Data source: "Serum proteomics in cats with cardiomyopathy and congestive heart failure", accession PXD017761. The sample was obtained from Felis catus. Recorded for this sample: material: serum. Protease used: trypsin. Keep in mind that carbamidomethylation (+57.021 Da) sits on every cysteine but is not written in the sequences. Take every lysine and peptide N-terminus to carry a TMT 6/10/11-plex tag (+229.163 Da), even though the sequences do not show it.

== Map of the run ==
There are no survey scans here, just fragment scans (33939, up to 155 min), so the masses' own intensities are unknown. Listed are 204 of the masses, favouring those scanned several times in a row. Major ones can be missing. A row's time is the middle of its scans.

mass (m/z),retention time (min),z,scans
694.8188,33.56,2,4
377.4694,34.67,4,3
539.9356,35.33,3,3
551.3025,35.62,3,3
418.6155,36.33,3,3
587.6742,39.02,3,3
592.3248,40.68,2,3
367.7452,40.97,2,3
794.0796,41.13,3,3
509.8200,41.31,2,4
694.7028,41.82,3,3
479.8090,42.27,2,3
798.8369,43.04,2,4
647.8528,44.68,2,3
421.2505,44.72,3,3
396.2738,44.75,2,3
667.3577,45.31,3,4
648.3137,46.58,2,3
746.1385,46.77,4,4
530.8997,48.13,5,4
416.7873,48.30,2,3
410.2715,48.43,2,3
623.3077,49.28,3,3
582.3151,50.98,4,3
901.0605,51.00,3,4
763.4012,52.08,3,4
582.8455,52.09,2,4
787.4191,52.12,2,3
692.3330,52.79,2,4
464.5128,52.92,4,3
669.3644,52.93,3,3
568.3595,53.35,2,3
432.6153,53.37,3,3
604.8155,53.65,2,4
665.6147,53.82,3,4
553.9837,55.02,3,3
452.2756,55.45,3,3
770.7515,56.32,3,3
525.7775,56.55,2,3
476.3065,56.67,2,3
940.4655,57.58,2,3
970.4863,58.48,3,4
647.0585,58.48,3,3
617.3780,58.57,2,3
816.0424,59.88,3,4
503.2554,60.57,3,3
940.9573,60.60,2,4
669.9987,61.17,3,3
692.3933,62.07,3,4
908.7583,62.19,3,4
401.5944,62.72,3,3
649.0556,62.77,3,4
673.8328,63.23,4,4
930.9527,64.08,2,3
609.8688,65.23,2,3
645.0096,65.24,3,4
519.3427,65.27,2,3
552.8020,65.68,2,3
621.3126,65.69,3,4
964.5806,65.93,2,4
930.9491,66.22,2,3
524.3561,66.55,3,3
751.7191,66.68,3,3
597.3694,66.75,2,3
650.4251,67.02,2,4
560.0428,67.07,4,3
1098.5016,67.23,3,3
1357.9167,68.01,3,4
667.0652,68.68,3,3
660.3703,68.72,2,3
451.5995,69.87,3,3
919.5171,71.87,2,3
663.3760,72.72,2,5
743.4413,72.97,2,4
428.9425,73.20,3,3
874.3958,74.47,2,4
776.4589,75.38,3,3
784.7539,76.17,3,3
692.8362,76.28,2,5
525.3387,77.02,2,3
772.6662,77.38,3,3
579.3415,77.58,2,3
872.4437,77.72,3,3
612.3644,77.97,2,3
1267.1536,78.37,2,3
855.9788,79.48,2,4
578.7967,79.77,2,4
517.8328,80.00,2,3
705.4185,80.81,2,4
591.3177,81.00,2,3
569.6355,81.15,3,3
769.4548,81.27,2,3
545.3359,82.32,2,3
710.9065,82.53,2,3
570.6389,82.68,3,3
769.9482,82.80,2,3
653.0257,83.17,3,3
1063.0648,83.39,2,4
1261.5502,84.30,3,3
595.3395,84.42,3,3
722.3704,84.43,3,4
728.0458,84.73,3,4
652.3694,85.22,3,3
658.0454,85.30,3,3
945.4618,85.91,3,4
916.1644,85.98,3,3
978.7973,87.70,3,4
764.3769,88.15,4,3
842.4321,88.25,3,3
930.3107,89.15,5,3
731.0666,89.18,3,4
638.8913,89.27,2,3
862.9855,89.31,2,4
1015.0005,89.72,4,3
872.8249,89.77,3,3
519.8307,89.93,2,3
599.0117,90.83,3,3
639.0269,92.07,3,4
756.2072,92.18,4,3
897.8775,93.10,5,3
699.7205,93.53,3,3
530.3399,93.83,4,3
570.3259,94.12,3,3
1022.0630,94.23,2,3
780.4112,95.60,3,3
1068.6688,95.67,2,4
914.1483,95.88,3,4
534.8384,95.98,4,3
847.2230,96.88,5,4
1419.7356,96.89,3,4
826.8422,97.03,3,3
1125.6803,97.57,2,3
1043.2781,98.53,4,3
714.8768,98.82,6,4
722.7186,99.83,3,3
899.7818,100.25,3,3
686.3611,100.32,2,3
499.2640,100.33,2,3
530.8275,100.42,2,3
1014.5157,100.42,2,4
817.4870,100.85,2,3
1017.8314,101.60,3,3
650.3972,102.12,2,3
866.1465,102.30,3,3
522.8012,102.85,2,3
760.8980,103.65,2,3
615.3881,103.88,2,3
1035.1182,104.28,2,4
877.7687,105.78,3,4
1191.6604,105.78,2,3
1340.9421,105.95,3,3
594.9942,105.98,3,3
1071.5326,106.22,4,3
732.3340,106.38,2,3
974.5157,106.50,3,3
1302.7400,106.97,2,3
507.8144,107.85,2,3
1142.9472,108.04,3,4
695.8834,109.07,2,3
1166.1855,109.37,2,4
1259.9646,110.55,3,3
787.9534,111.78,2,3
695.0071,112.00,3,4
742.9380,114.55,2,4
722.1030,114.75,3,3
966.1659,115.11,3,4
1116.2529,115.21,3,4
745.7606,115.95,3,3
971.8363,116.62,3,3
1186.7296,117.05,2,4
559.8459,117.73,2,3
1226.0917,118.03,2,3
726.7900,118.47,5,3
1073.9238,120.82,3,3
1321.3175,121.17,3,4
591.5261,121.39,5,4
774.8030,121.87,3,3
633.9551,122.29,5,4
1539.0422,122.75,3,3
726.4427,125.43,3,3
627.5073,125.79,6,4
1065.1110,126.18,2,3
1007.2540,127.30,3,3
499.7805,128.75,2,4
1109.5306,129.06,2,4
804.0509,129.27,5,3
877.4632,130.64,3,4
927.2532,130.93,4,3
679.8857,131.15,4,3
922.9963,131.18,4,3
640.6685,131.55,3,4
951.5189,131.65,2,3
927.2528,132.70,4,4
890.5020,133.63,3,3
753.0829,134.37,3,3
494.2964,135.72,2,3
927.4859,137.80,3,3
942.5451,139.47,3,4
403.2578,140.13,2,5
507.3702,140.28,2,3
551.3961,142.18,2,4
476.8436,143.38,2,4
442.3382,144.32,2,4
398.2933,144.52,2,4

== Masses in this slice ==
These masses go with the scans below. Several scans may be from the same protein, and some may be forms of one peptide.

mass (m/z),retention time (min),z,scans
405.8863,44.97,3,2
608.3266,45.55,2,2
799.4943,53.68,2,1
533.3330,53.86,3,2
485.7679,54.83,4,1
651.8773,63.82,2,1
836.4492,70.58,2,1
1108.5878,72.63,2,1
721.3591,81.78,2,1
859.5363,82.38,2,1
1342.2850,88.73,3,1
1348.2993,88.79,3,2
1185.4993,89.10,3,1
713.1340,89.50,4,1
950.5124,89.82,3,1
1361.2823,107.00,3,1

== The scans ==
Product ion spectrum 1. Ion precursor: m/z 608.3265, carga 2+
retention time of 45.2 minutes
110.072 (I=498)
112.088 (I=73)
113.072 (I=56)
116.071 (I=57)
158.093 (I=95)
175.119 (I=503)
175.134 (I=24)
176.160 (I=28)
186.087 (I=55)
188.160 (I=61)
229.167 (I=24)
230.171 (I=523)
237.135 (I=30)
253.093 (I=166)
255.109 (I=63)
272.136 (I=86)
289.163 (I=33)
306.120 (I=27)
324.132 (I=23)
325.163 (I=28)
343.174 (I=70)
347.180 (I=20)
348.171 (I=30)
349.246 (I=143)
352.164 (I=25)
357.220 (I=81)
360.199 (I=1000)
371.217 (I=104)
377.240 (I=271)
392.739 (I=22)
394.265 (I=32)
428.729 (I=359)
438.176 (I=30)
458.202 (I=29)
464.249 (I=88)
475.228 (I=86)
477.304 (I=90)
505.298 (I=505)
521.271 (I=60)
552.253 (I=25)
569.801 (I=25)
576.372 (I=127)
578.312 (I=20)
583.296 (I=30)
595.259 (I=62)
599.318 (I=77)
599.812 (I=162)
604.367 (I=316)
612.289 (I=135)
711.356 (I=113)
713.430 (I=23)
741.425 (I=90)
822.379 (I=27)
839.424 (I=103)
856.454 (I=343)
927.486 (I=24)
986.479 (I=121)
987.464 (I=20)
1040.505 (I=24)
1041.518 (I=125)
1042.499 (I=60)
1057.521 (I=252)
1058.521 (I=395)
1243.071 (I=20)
Sequences that fit:
1. FQVHDANR - high
Annotated peaks:
360.20	y3
230.17	whole tag
505.30	b2
175.12	y1
110.07	imm H
428.73	b5++
856.45	b5
604.37	b3
377.24	b1
253.09	internal-HD
599.81	precursor-NH3++
349.25	a1
612.29	y5
576.37	a3
711.36	y6
371.22	b4++
158.09	y1-NH3
477.30	a2
741.43	b4
464.25	b6++
475.23	y4
272.14	y2-NH3
599.32	precursor-H2O++
112.09	imm R-NH3
343.17	y3-NH3
595.26	y5-NH3
521.27	b7++
186.09	internal-AN
289.16	y2
438.18	internal-HDAN
237.14	internal-VH
458.20	y4-NH3
352.16	internal-VHD
927.49	b6
713.43	a4
324.13	internal-HDA

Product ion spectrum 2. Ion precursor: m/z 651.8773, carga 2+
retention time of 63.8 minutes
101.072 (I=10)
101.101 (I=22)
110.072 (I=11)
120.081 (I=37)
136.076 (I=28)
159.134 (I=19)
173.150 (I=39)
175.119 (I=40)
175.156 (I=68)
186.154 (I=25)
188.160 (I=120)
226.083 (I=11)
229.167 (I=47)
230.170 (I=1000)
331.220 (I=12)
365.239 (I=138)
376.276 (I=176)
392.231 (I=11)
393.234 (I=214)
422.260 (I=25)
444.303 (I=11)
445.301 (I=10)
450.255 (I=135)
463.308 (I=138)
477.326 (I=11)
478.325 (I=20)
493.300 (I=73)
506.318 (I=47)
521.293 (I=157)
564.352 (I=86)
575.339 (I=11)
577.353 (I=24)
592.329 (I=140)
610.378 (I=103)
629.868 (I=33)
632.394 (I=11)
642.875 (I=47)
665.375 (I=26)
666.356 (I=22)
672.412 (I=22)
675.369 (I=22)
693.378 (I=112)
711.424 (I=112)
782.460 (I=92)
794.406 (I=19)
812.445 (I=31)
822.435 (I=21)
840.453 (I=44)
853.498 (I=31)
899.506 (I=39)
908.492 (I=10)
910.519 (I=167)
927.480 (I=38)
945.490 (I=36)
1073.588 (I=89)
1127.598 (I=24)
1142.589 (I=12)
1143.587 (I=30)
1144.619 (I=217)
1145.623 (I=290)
Sequences that fit:
1. YGAATFSK - high
Annotated peaks:
230.17	whole tag
393.23	b1
376.28	y1
910.52	y7
521.29	b3
592.33	b4
463.31	y2
365.24	a1
450.26	b2
711.42	y4
693.38	b5
610.38	y3
782.46	y5
493.30	a3
642.88	precursor-H2O++
840.45	b6
927.48	b7
120.08	imm F
853.50	y6
136.08	imm Y
422.26	a2
675.37	b5-H2O
822.44	b6-H2O
445.30	y2-H2O

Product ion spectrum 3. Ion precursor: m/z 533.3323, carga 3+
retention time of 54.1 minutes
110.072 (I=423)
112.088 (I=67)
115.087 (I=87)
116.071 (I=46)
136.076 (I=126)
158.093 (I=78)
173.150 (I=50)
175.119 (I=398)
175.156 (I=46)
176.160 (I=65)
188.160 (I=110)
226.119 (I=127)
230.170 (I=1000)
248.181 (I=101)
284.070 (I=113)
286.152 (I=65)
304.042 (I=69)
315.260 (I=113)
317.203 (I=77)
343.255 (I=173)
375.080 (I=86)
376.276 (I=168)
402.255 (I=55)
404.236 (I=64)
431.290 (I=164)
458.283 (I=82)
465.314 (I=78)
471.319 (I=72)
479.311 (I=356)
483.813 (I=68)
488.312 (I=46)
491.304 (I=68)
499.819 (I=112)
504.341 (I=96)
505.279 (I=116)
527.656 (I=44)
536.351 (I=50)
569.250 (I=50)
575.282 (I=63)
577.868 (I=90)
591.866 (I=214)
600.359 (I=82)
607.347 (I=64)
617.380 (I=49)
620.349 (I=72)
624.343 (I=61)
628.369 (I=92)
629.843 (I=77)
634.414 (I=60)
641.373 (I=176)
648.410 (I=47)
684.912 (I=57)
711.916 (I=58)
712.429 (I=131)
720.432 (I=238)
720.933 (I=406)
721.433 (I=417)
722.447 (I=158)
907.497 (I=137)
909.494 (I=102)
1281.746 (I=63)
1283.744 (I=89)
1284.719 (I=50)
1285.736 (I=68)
Sequences that fit:
1. LQEKPQIQR - high
Annotated peaks:
230.17	whole tag
175.12	y1
479.31	b4++
591.87	b6++
641.37	y5
343.26	b1
712.43	b8++
315.26	a1
499.82	y6++
628.37	y8++
600.36	b3
158.09	y1-NH3
471.32	b2
491.30	y6-NH3++
112.09	imm R-NH3
286.15	y2-NH3
624.34	y5-NH3
648.41	b7++
527.66	precursor-NH3+++

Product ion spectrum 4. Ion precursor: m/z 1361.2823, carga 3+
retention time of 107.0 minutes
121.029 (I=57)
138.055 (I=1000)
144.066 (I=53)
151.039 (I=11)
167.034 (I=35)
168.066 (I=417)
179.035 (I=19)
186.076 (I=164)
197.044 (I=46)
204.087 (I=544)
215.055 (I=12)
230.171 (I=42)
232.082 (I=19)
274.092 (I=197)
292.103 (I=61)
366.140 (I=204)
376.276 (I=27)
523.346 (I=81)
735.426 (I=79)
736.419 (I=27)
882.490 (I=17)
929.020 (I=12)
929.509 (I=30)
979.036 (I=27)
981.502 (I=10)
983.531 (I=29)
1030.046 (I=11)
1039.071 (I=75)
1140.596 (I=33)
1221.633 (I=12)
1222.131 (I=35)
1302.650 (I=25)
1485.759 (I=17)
Sequences that fit:
1. NYTGIITFPDFK carrying about 2206 Da of N-glycan of unsettled composition, taking the precursor as the M+2 isotope peak - fairly high
Annotated peaks:
138.06	oxonium HexNAc fragment
204.09	oxonium HexNAc
168.07	oxonium HexNAc-2H2O
366.14	oxonium HexHexNAc
274.09	oxonium NeuAc-H2O
186.08	oxonium HexNAc-H2O
523.35	y2
735.43	y4
1039.07	Y1++
292.10	oxonium NeuAc
144.07	oxonium HexNAc fragment
230.17	whole tag
983.53	y6
376.28	y1
1302.65	Y4++
882.49	y5
1221.63	Y3++

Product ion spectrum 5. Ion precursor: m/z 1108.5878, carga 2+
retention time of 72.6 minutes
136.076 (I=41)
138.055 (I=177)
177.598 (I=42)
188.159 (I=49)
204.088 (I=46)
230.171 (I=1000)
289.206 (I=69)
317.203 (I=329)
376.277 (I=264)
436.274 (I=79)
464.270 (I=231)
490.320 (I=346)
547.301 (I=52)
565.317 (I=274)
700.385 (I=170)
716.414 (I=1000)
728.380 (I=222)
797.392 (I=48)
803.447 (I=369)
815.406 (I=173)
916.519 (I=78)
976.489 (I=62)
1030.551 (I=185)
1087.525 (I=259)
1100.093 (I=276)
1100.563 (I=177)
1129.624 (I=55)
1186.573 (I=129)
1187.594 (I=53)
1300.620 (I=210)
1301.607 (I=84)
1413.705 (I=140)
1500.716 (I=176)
Sequences that fit:
1. SFTYSSGQVNLSPENK - high
Annotated peaks:
230.17	whole tag
716.41	y4
803.45	y5
490.32	y2
317.20	b1
565.32	b3
376.28	y1
1087.53	b8
464.27	b2
728.38	b4
1300.62	b10
815.41	b5
700.39	a4
1413.71	b11
1186.57	b9
436.27	a2
916.52	y6
289.21	a1
1129.62	y8
547.30	b3-H2O
797.39	b5-H2O
136.08	imm Y

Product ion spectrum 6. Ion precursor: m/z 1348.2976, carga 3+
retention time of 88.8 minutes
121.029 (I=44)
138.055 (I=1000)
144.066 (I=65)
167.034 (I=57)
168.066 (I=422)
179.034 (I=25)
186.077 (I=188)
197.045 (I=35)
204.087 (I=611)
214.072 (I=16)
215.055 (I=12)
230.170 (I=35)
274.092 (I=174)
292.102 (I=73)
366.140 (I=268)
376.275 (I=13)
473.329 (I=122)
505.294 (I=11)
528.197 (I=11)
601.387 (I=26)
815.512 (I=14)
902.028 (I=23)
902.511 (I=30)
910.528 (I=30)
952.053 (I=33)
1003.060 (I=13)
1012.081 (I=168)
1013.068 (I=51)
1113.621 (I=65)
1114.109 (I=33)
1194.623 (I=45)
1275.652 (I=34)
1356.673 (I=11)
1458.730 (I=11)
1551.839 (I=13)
Sequences that fit:
1. FQSSVNLTIQPK plus an N-glycan near 2223 Da; its composition is open - fairly high
Annotated peaks:
138.06	oxonium HexNAc fragment
204.09	oxonium HexNAc
168.07	oxonium HexNAc-2H2O
366.14	oxonium HexHexNAc
186.08	oxonium HexNAc-H2O
1012.08	Y1++
473.33	y2
144.07	oxonium HexNAc fragment
1113.62	Y2++
230.17	whole tag
1275.65	Y4++
910.53	Y0++
601.39	y3
815.51	y5
376.28	y1
528.20	oxonium Hex2HexNAc
505.29	b2

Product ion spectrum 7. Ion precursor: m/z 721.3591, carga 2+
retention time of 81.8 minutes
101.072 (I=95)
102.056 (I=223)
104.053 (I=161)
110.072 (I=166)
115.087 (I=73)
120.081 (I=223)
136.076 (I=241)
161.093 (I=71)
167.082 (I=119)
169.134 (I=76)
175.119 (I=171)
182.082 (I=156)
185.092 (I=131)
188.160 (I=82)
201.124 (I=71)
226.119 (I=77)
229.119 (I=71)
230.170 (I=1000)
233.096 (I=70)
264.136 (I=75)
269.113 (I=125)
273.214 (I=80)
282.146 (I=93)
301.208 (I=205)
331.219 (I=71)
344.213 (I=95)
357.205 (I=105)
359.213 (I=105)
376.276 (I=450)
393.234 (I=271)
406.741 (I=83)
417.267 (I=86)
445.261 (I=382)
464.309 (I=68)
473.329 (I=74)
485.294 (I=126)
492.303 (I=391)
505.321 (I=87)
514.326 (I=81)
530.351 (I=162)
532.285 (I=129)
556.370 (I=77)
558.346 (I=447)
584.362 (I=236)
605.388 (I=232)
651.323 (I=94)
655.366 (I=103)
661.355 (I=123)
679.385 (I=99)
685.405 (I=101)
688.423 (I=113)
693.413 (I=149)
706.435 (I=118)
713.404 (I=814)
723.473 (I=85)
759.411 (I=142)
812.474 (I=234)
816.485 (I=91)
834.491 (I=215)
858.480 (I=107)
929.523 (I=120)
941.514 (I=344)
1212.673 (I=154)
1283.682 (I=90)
Sequences that fit:
1. APSVEVEMTSY - high
Annotated peaks:
230.17	whole tag
713.40	b5
941.51	b7
136.08	imm Y
584.36	b4
812.47	b6
102.06	imm E
301.21	b1
104.05	imm M
182.08	y1
485.29	b3
269.11	y2
685.41	a5
273.21	a1
556.37	a4

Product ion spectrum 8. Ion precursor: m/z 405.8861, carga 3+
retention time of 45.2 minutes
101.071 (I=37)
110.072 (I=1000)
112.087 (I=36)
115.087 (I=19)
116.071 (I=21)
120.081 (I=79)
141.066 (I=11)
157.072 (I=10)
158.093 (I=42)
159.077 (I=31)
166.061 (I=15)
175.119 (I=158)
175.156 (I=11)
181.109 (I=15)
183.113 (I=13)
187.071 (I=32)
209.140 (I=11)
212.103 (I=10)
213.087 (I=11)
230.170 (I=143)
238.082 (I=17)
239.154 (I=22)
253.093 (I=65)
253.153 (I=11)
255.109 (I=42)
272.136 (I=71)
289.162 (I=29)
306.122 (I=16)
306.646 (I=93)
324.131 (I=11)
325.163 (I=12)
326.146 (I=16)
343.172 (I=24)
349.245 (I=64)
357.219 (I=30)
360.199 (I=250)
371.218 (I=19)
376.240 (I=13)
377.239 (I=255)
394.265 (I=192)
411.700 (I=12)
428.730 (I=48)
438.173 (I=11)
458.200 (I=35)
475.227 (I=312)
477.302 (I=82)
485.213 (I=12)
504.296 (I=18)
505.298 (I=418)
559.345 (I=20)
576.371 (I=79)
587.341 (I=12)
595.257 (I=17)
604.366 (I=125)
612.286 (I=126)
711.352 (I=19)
The same neutral mass as scan 1, at another charge and at about the same time. The peaks in common include that scan's b4++, b5++, y1, y2, y3, y4, y5 and y6.
Sequences that fit:
1. FQVHDANR - high
Annotated peaks:
110.07	imm H
505.30	b2
475.23	y4
377.24	b1
360.20	y3
175.12	y1
230.17	whole tag
612.29	y5
604.37	b3
306.65	y5++
477.30	a2
120.08	imm F
576.37	a3
272.14	y2-NH3
253.09	internal-HD
349.25	a1
428.73	b5++
158.09	y1-NH3
101.07	imm Q
112.09	imm R-NH3
458.20	y4-NH3
187.07	internal-DA
159.08	internal-DA-CO
289.16	y2
343.17	y3-NH3
711.35	y6
371.22	b4++
595.26	y5-NH3
411.70	y7-NH3++
587.34	b3-NH3
324.13	internal-HDA
438.17	internal-HDAN

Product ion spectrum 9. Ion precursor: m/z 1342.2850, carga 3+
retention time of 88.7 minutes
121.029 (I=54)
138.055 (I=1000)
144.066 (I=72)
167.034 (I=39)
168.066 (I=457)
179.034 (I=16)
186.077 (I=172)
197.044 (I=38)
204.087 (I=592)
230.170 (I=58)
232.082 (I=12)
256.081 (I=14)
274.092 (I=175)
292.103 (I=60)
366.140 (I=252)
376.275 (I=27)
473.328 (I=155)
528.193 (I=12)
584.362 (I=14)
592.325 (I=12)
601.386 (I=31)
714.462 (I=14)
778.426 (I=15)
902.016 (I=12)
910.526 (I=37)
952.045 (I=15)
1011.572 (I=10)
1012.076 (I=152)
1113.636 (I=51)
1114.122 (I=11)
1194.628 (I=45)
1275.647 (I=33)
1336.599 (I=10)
Sequences that fit:
1. FQSSVN[Glycan:HexNAc4Hex5NeuAc2]LTIQPK - fairly high
Annotated peaks:
138.06	oxonium HexNAc fragment
204.09	oxonium HexNAc
168.07	oxonium HexNAc-2H2O
366.14	oxonium HexHexNAc
274.09	oxonium NeuAc-H2O
186.08	oxonium HexNAc-H2O
473.33	y2
1012.08	Y1++
144.07	oxonium HexNAc fragment
292.10	oxonium NeuAc
230.17	whole tag
1194.63	Y3++
910.53	Y0++
1275.65	Y4++
601.39	y3
376.28	y1
778.43	b5
584.36	y3-NH3
714.46	y4
592.33	b3
528.19	oxonium Hex2HexNAc

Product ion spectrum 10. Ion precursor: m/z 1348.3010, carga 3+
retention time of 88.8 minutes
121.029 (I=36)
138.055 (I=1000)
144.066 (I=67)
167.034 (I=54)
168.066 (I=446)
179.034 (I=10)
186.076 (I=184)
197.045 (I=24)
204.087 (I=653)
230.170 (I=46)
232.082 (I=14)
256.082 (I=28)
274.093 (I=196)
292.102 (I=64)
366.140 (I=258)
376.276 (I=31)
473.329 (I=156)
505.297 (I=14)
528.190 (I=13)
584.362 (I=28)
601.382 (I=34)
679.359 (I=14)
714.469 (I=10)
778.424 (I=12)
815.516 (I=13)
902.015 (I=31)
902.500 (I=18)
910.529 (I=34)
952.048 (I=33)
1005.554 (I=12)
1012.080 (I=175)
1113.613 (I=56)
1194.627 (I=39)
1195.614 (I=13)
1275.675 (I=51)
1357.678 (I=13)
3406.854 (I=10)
Sequences that fit:
1. FQSSVNLTIQPK plus an N-glycan near 2223 Da; its composition is open - fairly high
Annotated peaks:
138.06	oxonium HexNAc fragment
204.09	oxonium HexNAc
168.07	oxonium HexNAc-2H2O
366.14	oxonium HexHexNAc
186.08	oxonium HexNAc-H2O
1012.08	Y1++
473.33	y2
144.07	oxonium HexNAc fragment
1113.61	Y2++
1275.68	Y4++
230.17	whole tag
1194.63	Y3++
910.53	Y0++
601.38	y3
376.28	y1
584.36	y3-NH3
679.36	b4
505.30	b2
528.19	oxonium Hex2HexNAc
815.52	y5
778.42	b5
1005.55	b7
714.47	y4

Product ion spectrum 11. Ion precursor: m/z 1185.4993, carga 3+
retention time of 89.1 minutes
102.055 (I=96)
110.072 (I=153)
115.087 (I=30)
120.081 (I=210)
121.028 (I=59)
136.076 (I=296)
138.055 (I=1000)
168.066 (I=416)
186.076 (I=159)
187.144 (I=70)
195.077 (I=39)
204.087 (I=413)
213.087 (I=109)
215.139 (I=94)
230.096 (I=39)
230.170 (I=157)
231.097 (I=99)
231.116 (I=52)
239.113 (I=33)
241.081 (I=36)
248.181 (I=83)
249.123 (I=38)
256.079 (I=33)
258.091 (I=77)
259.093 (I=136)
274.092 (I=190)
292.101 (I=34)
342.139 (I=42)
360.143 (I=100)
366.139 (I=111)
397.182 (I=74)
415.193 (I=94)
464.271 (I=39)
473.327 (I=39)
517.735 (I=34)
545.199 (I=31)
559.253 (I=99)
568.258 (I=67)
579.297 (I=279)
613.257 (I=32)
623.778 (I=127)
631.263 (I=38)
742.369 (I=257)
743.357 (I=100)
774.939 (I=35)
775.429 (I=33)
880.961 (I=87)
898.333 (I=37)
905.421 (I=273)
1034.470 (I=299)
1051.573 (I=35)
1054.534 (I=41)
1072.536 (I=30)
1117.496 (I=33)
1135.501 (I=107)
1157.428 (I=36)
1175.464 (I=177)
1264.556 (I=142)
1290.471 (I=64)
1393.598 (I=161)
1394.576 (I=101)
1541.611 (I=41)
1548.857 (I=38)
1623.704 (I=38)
Sequences that fit:
1. AYDYYETEEFTIEEYSDPCSAESEHTSA picked at isotope +2 - fairly high
Annotated peaks:
1034.47	b6
136.08	imm Y
579.30	b3
905.42	b5
742.37	b4
120.08	imm F
1175.46	y11
1393.60	b9
230.17	whole tag
110.07	imm H
1264.56	b8
1135.50	b7
102.06	imm E
415.19	y4
397.18	y4-H2O
1290.47	y12
464.27	b2
1623.70	b11-H2O
631.26	y6
1117.50	b7-H2O
613.26	y6-H2O
545.20	internal-PCSAE

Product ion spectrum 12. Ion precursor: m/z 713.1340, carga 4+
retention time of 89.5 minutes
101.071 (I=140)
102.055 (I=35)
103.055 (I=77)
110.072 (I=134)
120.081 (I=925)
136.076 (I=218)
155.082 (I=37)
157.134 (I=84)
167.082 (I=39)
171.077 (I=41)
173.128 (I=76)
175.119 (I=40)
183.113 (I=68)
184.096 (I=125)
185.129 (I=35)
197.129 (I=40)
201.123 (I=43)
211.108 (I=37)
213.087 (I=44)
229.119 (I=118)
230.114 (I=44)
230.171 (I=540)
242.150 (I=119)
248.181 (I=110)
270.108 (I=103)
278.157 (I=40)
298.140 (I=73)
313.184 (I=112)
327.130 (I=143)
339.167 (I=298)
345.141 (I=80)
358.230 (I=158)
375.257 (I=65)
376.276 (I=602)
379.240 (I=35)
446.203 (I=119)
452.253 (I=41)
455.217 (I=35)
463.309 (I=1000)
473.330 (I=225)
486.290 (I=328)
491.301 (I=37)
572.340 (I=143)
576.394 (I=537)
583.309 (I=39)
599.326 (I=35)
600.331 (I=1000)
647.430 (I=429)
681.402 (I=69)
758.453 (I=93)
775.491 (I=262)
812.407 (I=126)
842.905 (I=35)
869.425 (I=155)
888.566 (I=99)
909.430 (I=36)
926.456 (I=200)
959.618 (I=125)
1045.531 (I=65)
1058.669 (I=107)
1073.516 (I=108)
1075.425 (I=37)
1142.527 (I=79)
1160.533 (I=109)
Sequences that fit:
1. QQNPN[Deamidated]GGFSSTQDTVVALQALSK - high
Annotated peaks:
463.31	y2
600.33	b3
120.08	imm F
376.28	y1
230.17	whole tag
576.39	y3
647.43	y4
486.29	b2
775.49	y5
926.46	b7
358.23	b1
869.43	b6
572.34	a3
327.13	internal-NPN[Deamidated]
101.07	imm Q
812.41	b5
959.62	y7
242.15	internal-LQ
1073.52	b8
1058.67	y8
270.11	internal-PN[Deamidated]G
888.57	y6
758.45	y5-NH3
157.13	internal-AL-CO
345.14	internal-TQD
1142.53	b9-H2O
173.13	internal-TV-CO
183.11	internal-TV-H2O
1045.53	a8
230.11	internal-TQ
213.09	internal-PN[Deamidated]
201.12	internal-TV
583.31	b3-NH3
909.43	b7-NH3
185.13	internal-AL
379.24	y5-H2O++

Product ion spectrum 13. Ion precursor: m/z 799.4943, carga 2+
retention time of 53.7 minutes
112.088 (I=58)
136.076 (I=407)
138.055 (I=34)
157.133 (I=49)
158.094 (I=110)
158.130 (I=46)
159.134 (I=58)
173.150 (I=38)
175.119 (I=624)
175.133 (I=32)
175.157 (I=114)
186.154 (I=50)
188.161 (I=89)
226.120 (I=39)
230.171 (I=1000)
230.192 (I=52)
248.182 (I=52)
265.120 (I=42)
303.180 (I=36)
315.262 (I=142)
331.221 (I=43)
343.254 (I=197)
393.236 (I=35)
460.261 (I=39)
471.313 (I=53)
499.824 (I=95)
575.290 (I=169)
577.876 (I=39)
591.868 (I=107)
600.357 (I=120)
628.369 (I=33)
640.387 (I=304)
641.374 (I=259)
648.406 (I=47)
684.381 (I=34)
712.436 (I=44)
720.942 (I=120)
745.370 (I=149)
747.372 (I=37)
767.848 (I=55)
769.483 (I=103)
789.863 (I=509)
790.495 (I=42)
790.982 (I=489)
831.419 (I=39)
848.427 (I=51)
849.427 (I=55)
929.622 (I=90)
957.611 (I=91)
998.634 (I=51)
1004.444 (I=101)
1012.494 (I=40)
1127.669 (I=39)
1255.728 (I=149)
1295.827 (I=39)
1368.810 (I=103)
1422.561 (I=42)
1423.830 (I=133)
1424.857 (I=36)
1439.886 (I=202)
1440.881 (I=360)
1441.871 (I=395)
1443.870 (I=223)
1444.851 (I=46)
Same neutral mass as scan 3, in a different charge state and at about the same time. Recurring here: that scan's b3, b6++, b7++, b8++, y1, y5, y6++ and y8++.
Sequences that fit:
1. LQEKPQIQR - high
Annotated peaks:
230.17	whole tag
175.12	y1
790.98	precursor-NH3++
641.37	y5
343.25	b1
1255.73	y8
315.26	a1
600.36	b3
158.09	y1-NH3
591.87	b6++
499.82	y6++
957.61	b4
929.62	a4
112.09	imm R-NH3
471.31	b2
998.63	y6
648.41	b7++
712.44	b8++
790.50	precursor-H2O++
1127.67	y7
1295.83	b7
303.18	y2
628.37	y8++

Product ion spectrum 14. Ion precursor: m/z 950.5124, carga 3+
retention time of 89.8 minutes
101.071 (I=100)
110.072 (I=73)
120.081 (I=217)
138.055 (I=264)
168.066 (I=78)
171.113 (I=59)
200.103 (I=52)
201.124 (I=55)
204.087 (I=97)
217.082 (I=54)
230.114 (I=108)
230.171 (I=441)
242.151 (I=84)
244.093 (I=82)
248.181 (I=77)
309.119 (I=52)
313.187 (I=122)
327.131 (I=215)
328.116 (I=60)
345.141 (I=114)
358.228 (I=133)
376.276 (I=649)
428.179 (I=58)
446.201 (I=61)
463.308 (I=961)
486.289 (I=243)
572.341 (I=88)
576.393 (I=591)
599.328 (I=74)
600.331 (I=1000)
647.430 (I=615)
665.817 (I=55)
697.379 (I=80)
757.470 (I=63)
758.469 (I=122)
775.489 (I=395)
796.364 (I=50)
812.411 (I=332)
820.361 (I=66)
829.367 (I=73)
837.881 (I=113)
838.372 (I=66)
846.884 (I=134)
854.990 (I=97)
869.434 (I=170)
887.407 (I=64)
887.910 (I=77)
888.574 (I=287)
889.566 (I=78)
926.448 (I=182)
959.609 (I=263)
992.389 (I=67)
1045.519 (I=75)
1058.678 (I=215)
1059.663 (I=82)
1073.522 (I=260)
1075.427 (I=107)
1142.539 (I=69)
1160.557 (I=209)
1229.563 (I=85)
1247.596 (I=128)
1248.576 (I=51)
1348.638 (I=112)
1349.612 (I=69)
The same neutral mass as scan 12, in a different charge state and at about the same time. The peaks in common include that scan's y1, y2, y3, y4, y5, y6, y7 and y8.
Sequences that fit:
1. QQNPN[Deamidated]GGFSSTQDTVVALQALSK - high
Annotated peaks:
600.33	b3
463.31	y2
376.28	y1
647.43	y4
576.39	y3
230.17	whole tag
775.49	y5
812.41	b5
888.57	y6
959.61	y7
1073.52	b8
486.29	b2
120.08	imm F
1058.68	y8
327.13	internal-NPN[Deamidated]
1160.56	b9
926.45	b7
869.43	b6
358.23	b1
1247.60	b10
758.47	y5-NH3
313.19	internal-ALQ
345.14	internal-TQD
1348.64	b11
230.11	internal-TQ
101.07	imm Q
572.34	a3
242.15	internal-LQ
244.09	internal-QD
697.38	b4
1142.54	b9-H2O
171.11	internal-VA
201.12	internal-TV
217.08	internal-DT
200.10	internal-QA

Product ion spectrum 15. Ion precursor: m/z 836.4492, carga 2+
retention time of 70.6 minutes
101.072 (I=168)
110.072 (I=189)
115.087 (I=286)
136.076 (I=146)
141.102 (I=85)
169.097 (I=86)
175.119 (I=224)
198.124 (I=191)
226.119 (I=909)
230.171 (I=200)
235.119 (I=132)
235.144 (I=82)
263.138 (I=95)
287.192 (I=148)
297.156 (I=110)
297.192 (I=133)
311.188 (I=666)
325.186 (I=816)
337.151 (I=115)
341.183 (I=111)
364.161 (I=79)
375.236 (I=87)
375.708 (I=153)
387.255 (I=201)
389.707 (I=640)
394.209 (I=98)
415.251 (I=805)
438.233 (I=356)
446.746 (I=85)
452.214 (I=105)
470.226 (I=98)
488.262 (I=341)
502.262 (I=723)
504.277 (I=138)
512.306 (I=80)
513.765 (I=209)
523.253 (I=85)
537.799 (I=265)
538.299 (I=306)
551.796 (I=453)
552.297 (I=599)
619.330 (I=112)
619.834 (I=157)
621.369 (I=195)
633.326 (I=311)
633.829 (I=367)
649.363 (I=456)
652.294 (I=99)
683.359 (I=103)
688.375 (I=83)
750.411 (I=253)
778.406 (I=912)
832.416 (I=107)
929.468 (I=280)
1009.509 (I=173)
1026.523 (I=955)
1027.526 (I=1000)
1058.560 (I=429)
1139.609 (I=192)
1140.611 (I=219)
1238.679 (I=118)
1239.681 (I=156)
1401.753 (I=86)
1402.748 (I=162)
Sequences that fit:
1. RNNRTAGCSHIR picked at isotope +1 - very low
2. GQNGEWTIPRQR picked at isotope +1 - very low
Annotated peaks for the first candidate:
175.12	y1
230.17	whole tag
110.07	imm H

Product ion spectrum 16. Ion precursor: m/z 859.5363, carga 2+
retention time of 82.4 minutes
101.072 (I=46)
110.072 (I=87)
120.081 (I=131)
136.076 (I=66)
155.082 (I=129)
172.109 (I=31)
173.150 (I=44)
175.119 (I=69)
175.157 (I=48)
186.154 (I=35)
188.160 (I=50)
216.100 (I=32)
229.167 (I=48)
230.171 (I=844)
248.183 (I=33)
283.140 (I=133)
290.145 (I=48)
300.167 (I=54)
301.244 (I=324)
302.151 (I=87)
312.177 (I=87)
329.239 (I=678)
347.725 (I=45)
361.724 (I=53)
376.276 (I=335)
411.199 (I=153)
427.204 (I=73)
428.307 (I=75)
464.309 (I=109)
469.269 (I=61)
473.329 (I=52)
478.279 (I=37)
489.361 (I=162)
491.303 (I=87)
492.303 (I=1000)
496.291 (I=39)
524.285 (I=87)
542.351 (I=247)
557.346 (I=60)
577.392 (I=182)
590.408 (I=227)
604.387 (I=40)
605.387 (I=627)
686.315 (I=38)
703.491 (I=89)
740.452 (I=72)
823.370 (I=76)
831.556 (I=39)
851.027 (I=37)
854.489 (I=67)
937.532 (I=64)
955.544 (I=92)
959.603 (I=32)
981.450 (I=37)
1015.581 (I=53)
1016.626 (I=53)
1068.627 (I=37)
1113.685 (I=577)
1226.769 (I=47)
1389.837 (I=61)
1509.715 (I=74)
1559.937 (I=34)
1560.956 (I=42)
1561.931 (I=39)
Sequences that fit:
1. VPQFQVSLLTK - very low
Annotated peaks:
230.17	whole tag
329.24	b1
376.28	y1
301.24	a1
590.41	y3
120.08	imm F
703.49	y4
1389.84	y10
1015.58	b7
101.07	imm Q
851.03	precursor-NH3++
Looks chimeric with: VVNPTNTIPGFLNSAPSPDDRH [z=3] - y2 312.18, y3 427.20, b2 428.31, b3 542.35, b5 740.45, y7 823.37, b6 854.49, b7 955.54, b8 1068.63, y14 1509.72

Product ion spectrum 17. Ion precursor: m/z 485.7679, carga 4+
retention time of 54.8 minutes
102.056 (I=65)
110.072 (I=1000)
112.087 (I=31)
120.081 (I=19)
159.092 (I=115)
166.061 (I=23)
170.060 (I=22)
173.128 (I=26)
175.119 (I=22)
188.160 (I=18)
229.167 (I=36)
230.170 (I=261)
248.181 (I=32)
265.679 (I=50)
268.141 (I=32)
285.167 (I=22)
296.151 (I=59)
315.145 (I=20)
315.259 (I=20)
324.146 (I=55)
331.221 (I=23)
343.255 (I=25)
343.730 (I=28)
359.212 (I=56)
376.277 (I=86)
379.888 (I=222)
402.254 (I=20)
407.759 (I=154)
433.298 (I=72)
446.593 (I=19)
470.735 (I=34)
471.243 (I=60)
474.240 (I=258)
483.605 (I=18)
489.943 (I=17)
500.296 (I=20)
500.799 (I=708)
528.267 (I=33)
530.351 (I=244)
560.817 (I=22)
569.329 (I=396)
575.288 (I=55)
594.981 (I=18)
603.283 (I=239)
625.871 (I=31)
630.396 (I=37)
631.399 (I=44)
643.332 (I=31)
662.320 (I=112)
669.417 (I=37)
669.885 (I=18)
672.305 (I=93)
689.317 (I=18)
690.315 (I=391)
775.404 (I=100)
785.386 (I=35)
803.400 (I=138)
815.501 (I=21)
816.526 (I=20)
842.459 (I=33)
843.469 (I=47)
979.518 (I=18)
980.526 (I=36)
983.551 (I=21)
Sequences that fit:
1. EDESIHWQRPGK - high
Annotated peaks:
110.07	imm H
500.80	y6++
569.33	y7++
690.32	b4
230.17	whole tag
474.24	b2
530.35	y3
603.28	b3
379.89	y7+++
407.76	y5++
803.40	b5
159.09	imm W
662.32	a4
775.40	a5
672.31	b4-H2O
376.28	y1
433.30	y2
102.06	imm E
296.15	internal-HW-CO
359.21	b1
575.29	a3
324.15	internal-HW
265.68	y3++
785.39	b5-H2O
470.74	b6++
625.87	y8++
112.09	imm R-NH3
343.73	y4++
331.22	a1
285.17	internal-QR
560.82	y7-NH3++
315.15	internal-WQ
446.59	y9+++

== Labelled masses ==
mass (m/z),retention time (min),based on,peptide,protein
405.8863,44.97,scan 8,FQVHDANR,PZP
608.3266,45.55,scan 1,FQVHDANR,PZP
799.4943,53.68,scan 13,LQEKPQIQR,PZP
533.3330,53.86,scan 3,LQEKPQIQR,PZP
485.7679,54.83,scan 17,EDESIHWQRPGK,PZP
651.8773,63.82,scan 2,YGAATFSK,PZP
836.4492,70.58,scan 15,RNNRTAGCSHIR picked at isotope +1 (only a guess),-
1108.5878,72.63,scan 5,SFTYSSGQVNLSPENK,Anaphylatoxin-like domain-containing protein (A0ABI7X0R5)
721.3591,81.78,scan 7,APSVEVEMTSY,PZP
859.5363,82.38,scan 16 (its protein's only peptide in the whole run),VPQFQVSLLTK (only a guess),"Uncharacterized protein (A0ABI7Y5N9), if the peptide is right (rests on one peptide)"
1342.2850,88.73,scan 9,FQSSVN[Glycan:HexNAc4Hex5NeuAc2]LTIQPK,Anaphylatoxin-like domain-containing protein (A0ABI7X0R5)
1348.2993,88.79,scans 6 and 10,"FQSSVNLTIQPK, glycosylated (about 2223 Da of glycan, composition uncertain)",Anaphylatoxin-like domain-containing protein (A0ABI7X0R5)
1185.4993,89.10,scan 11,AYDYYETEEFTIEEYSDPCSAESEHTSA picked at isotope +2,PZP
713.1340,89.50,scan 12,QQNPN[Deamidated]GGFSSTQDTVVALQALSK,PZP
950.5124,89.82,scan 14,QQNPN[Deamidated]GGFSSTQDTVVALQALSK,PZP
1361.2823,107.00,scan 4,"NYTGIITFPDFK, glycosylated (about 2206 Da of glycan, composition uncertain), taking the precursor as the M+2 isotope peak",Anaphylatoxin-like domain-containing protein (A0ABI7X0R5)

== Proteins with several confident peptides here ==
- Scans 1, 2, 3, 7, 8, 11, 12, 13, 14 and 17: 7 peptides of Pregnancy zone protein-like (PZP, A0ABI7YCX2). These scans cover residues 1185-1196, 1209-1219, 1249-1279, 1298-1305, 1408-1416 and 1458-1485 of its 1485 residues.
- Scans 4, 5, 6, 9 and 10: 3 peptides of Anaphylatoxin-like domain-containing protein (A0ABI7X0R5). These scans cover residues 99-126 and 214-225 of its 336 residues.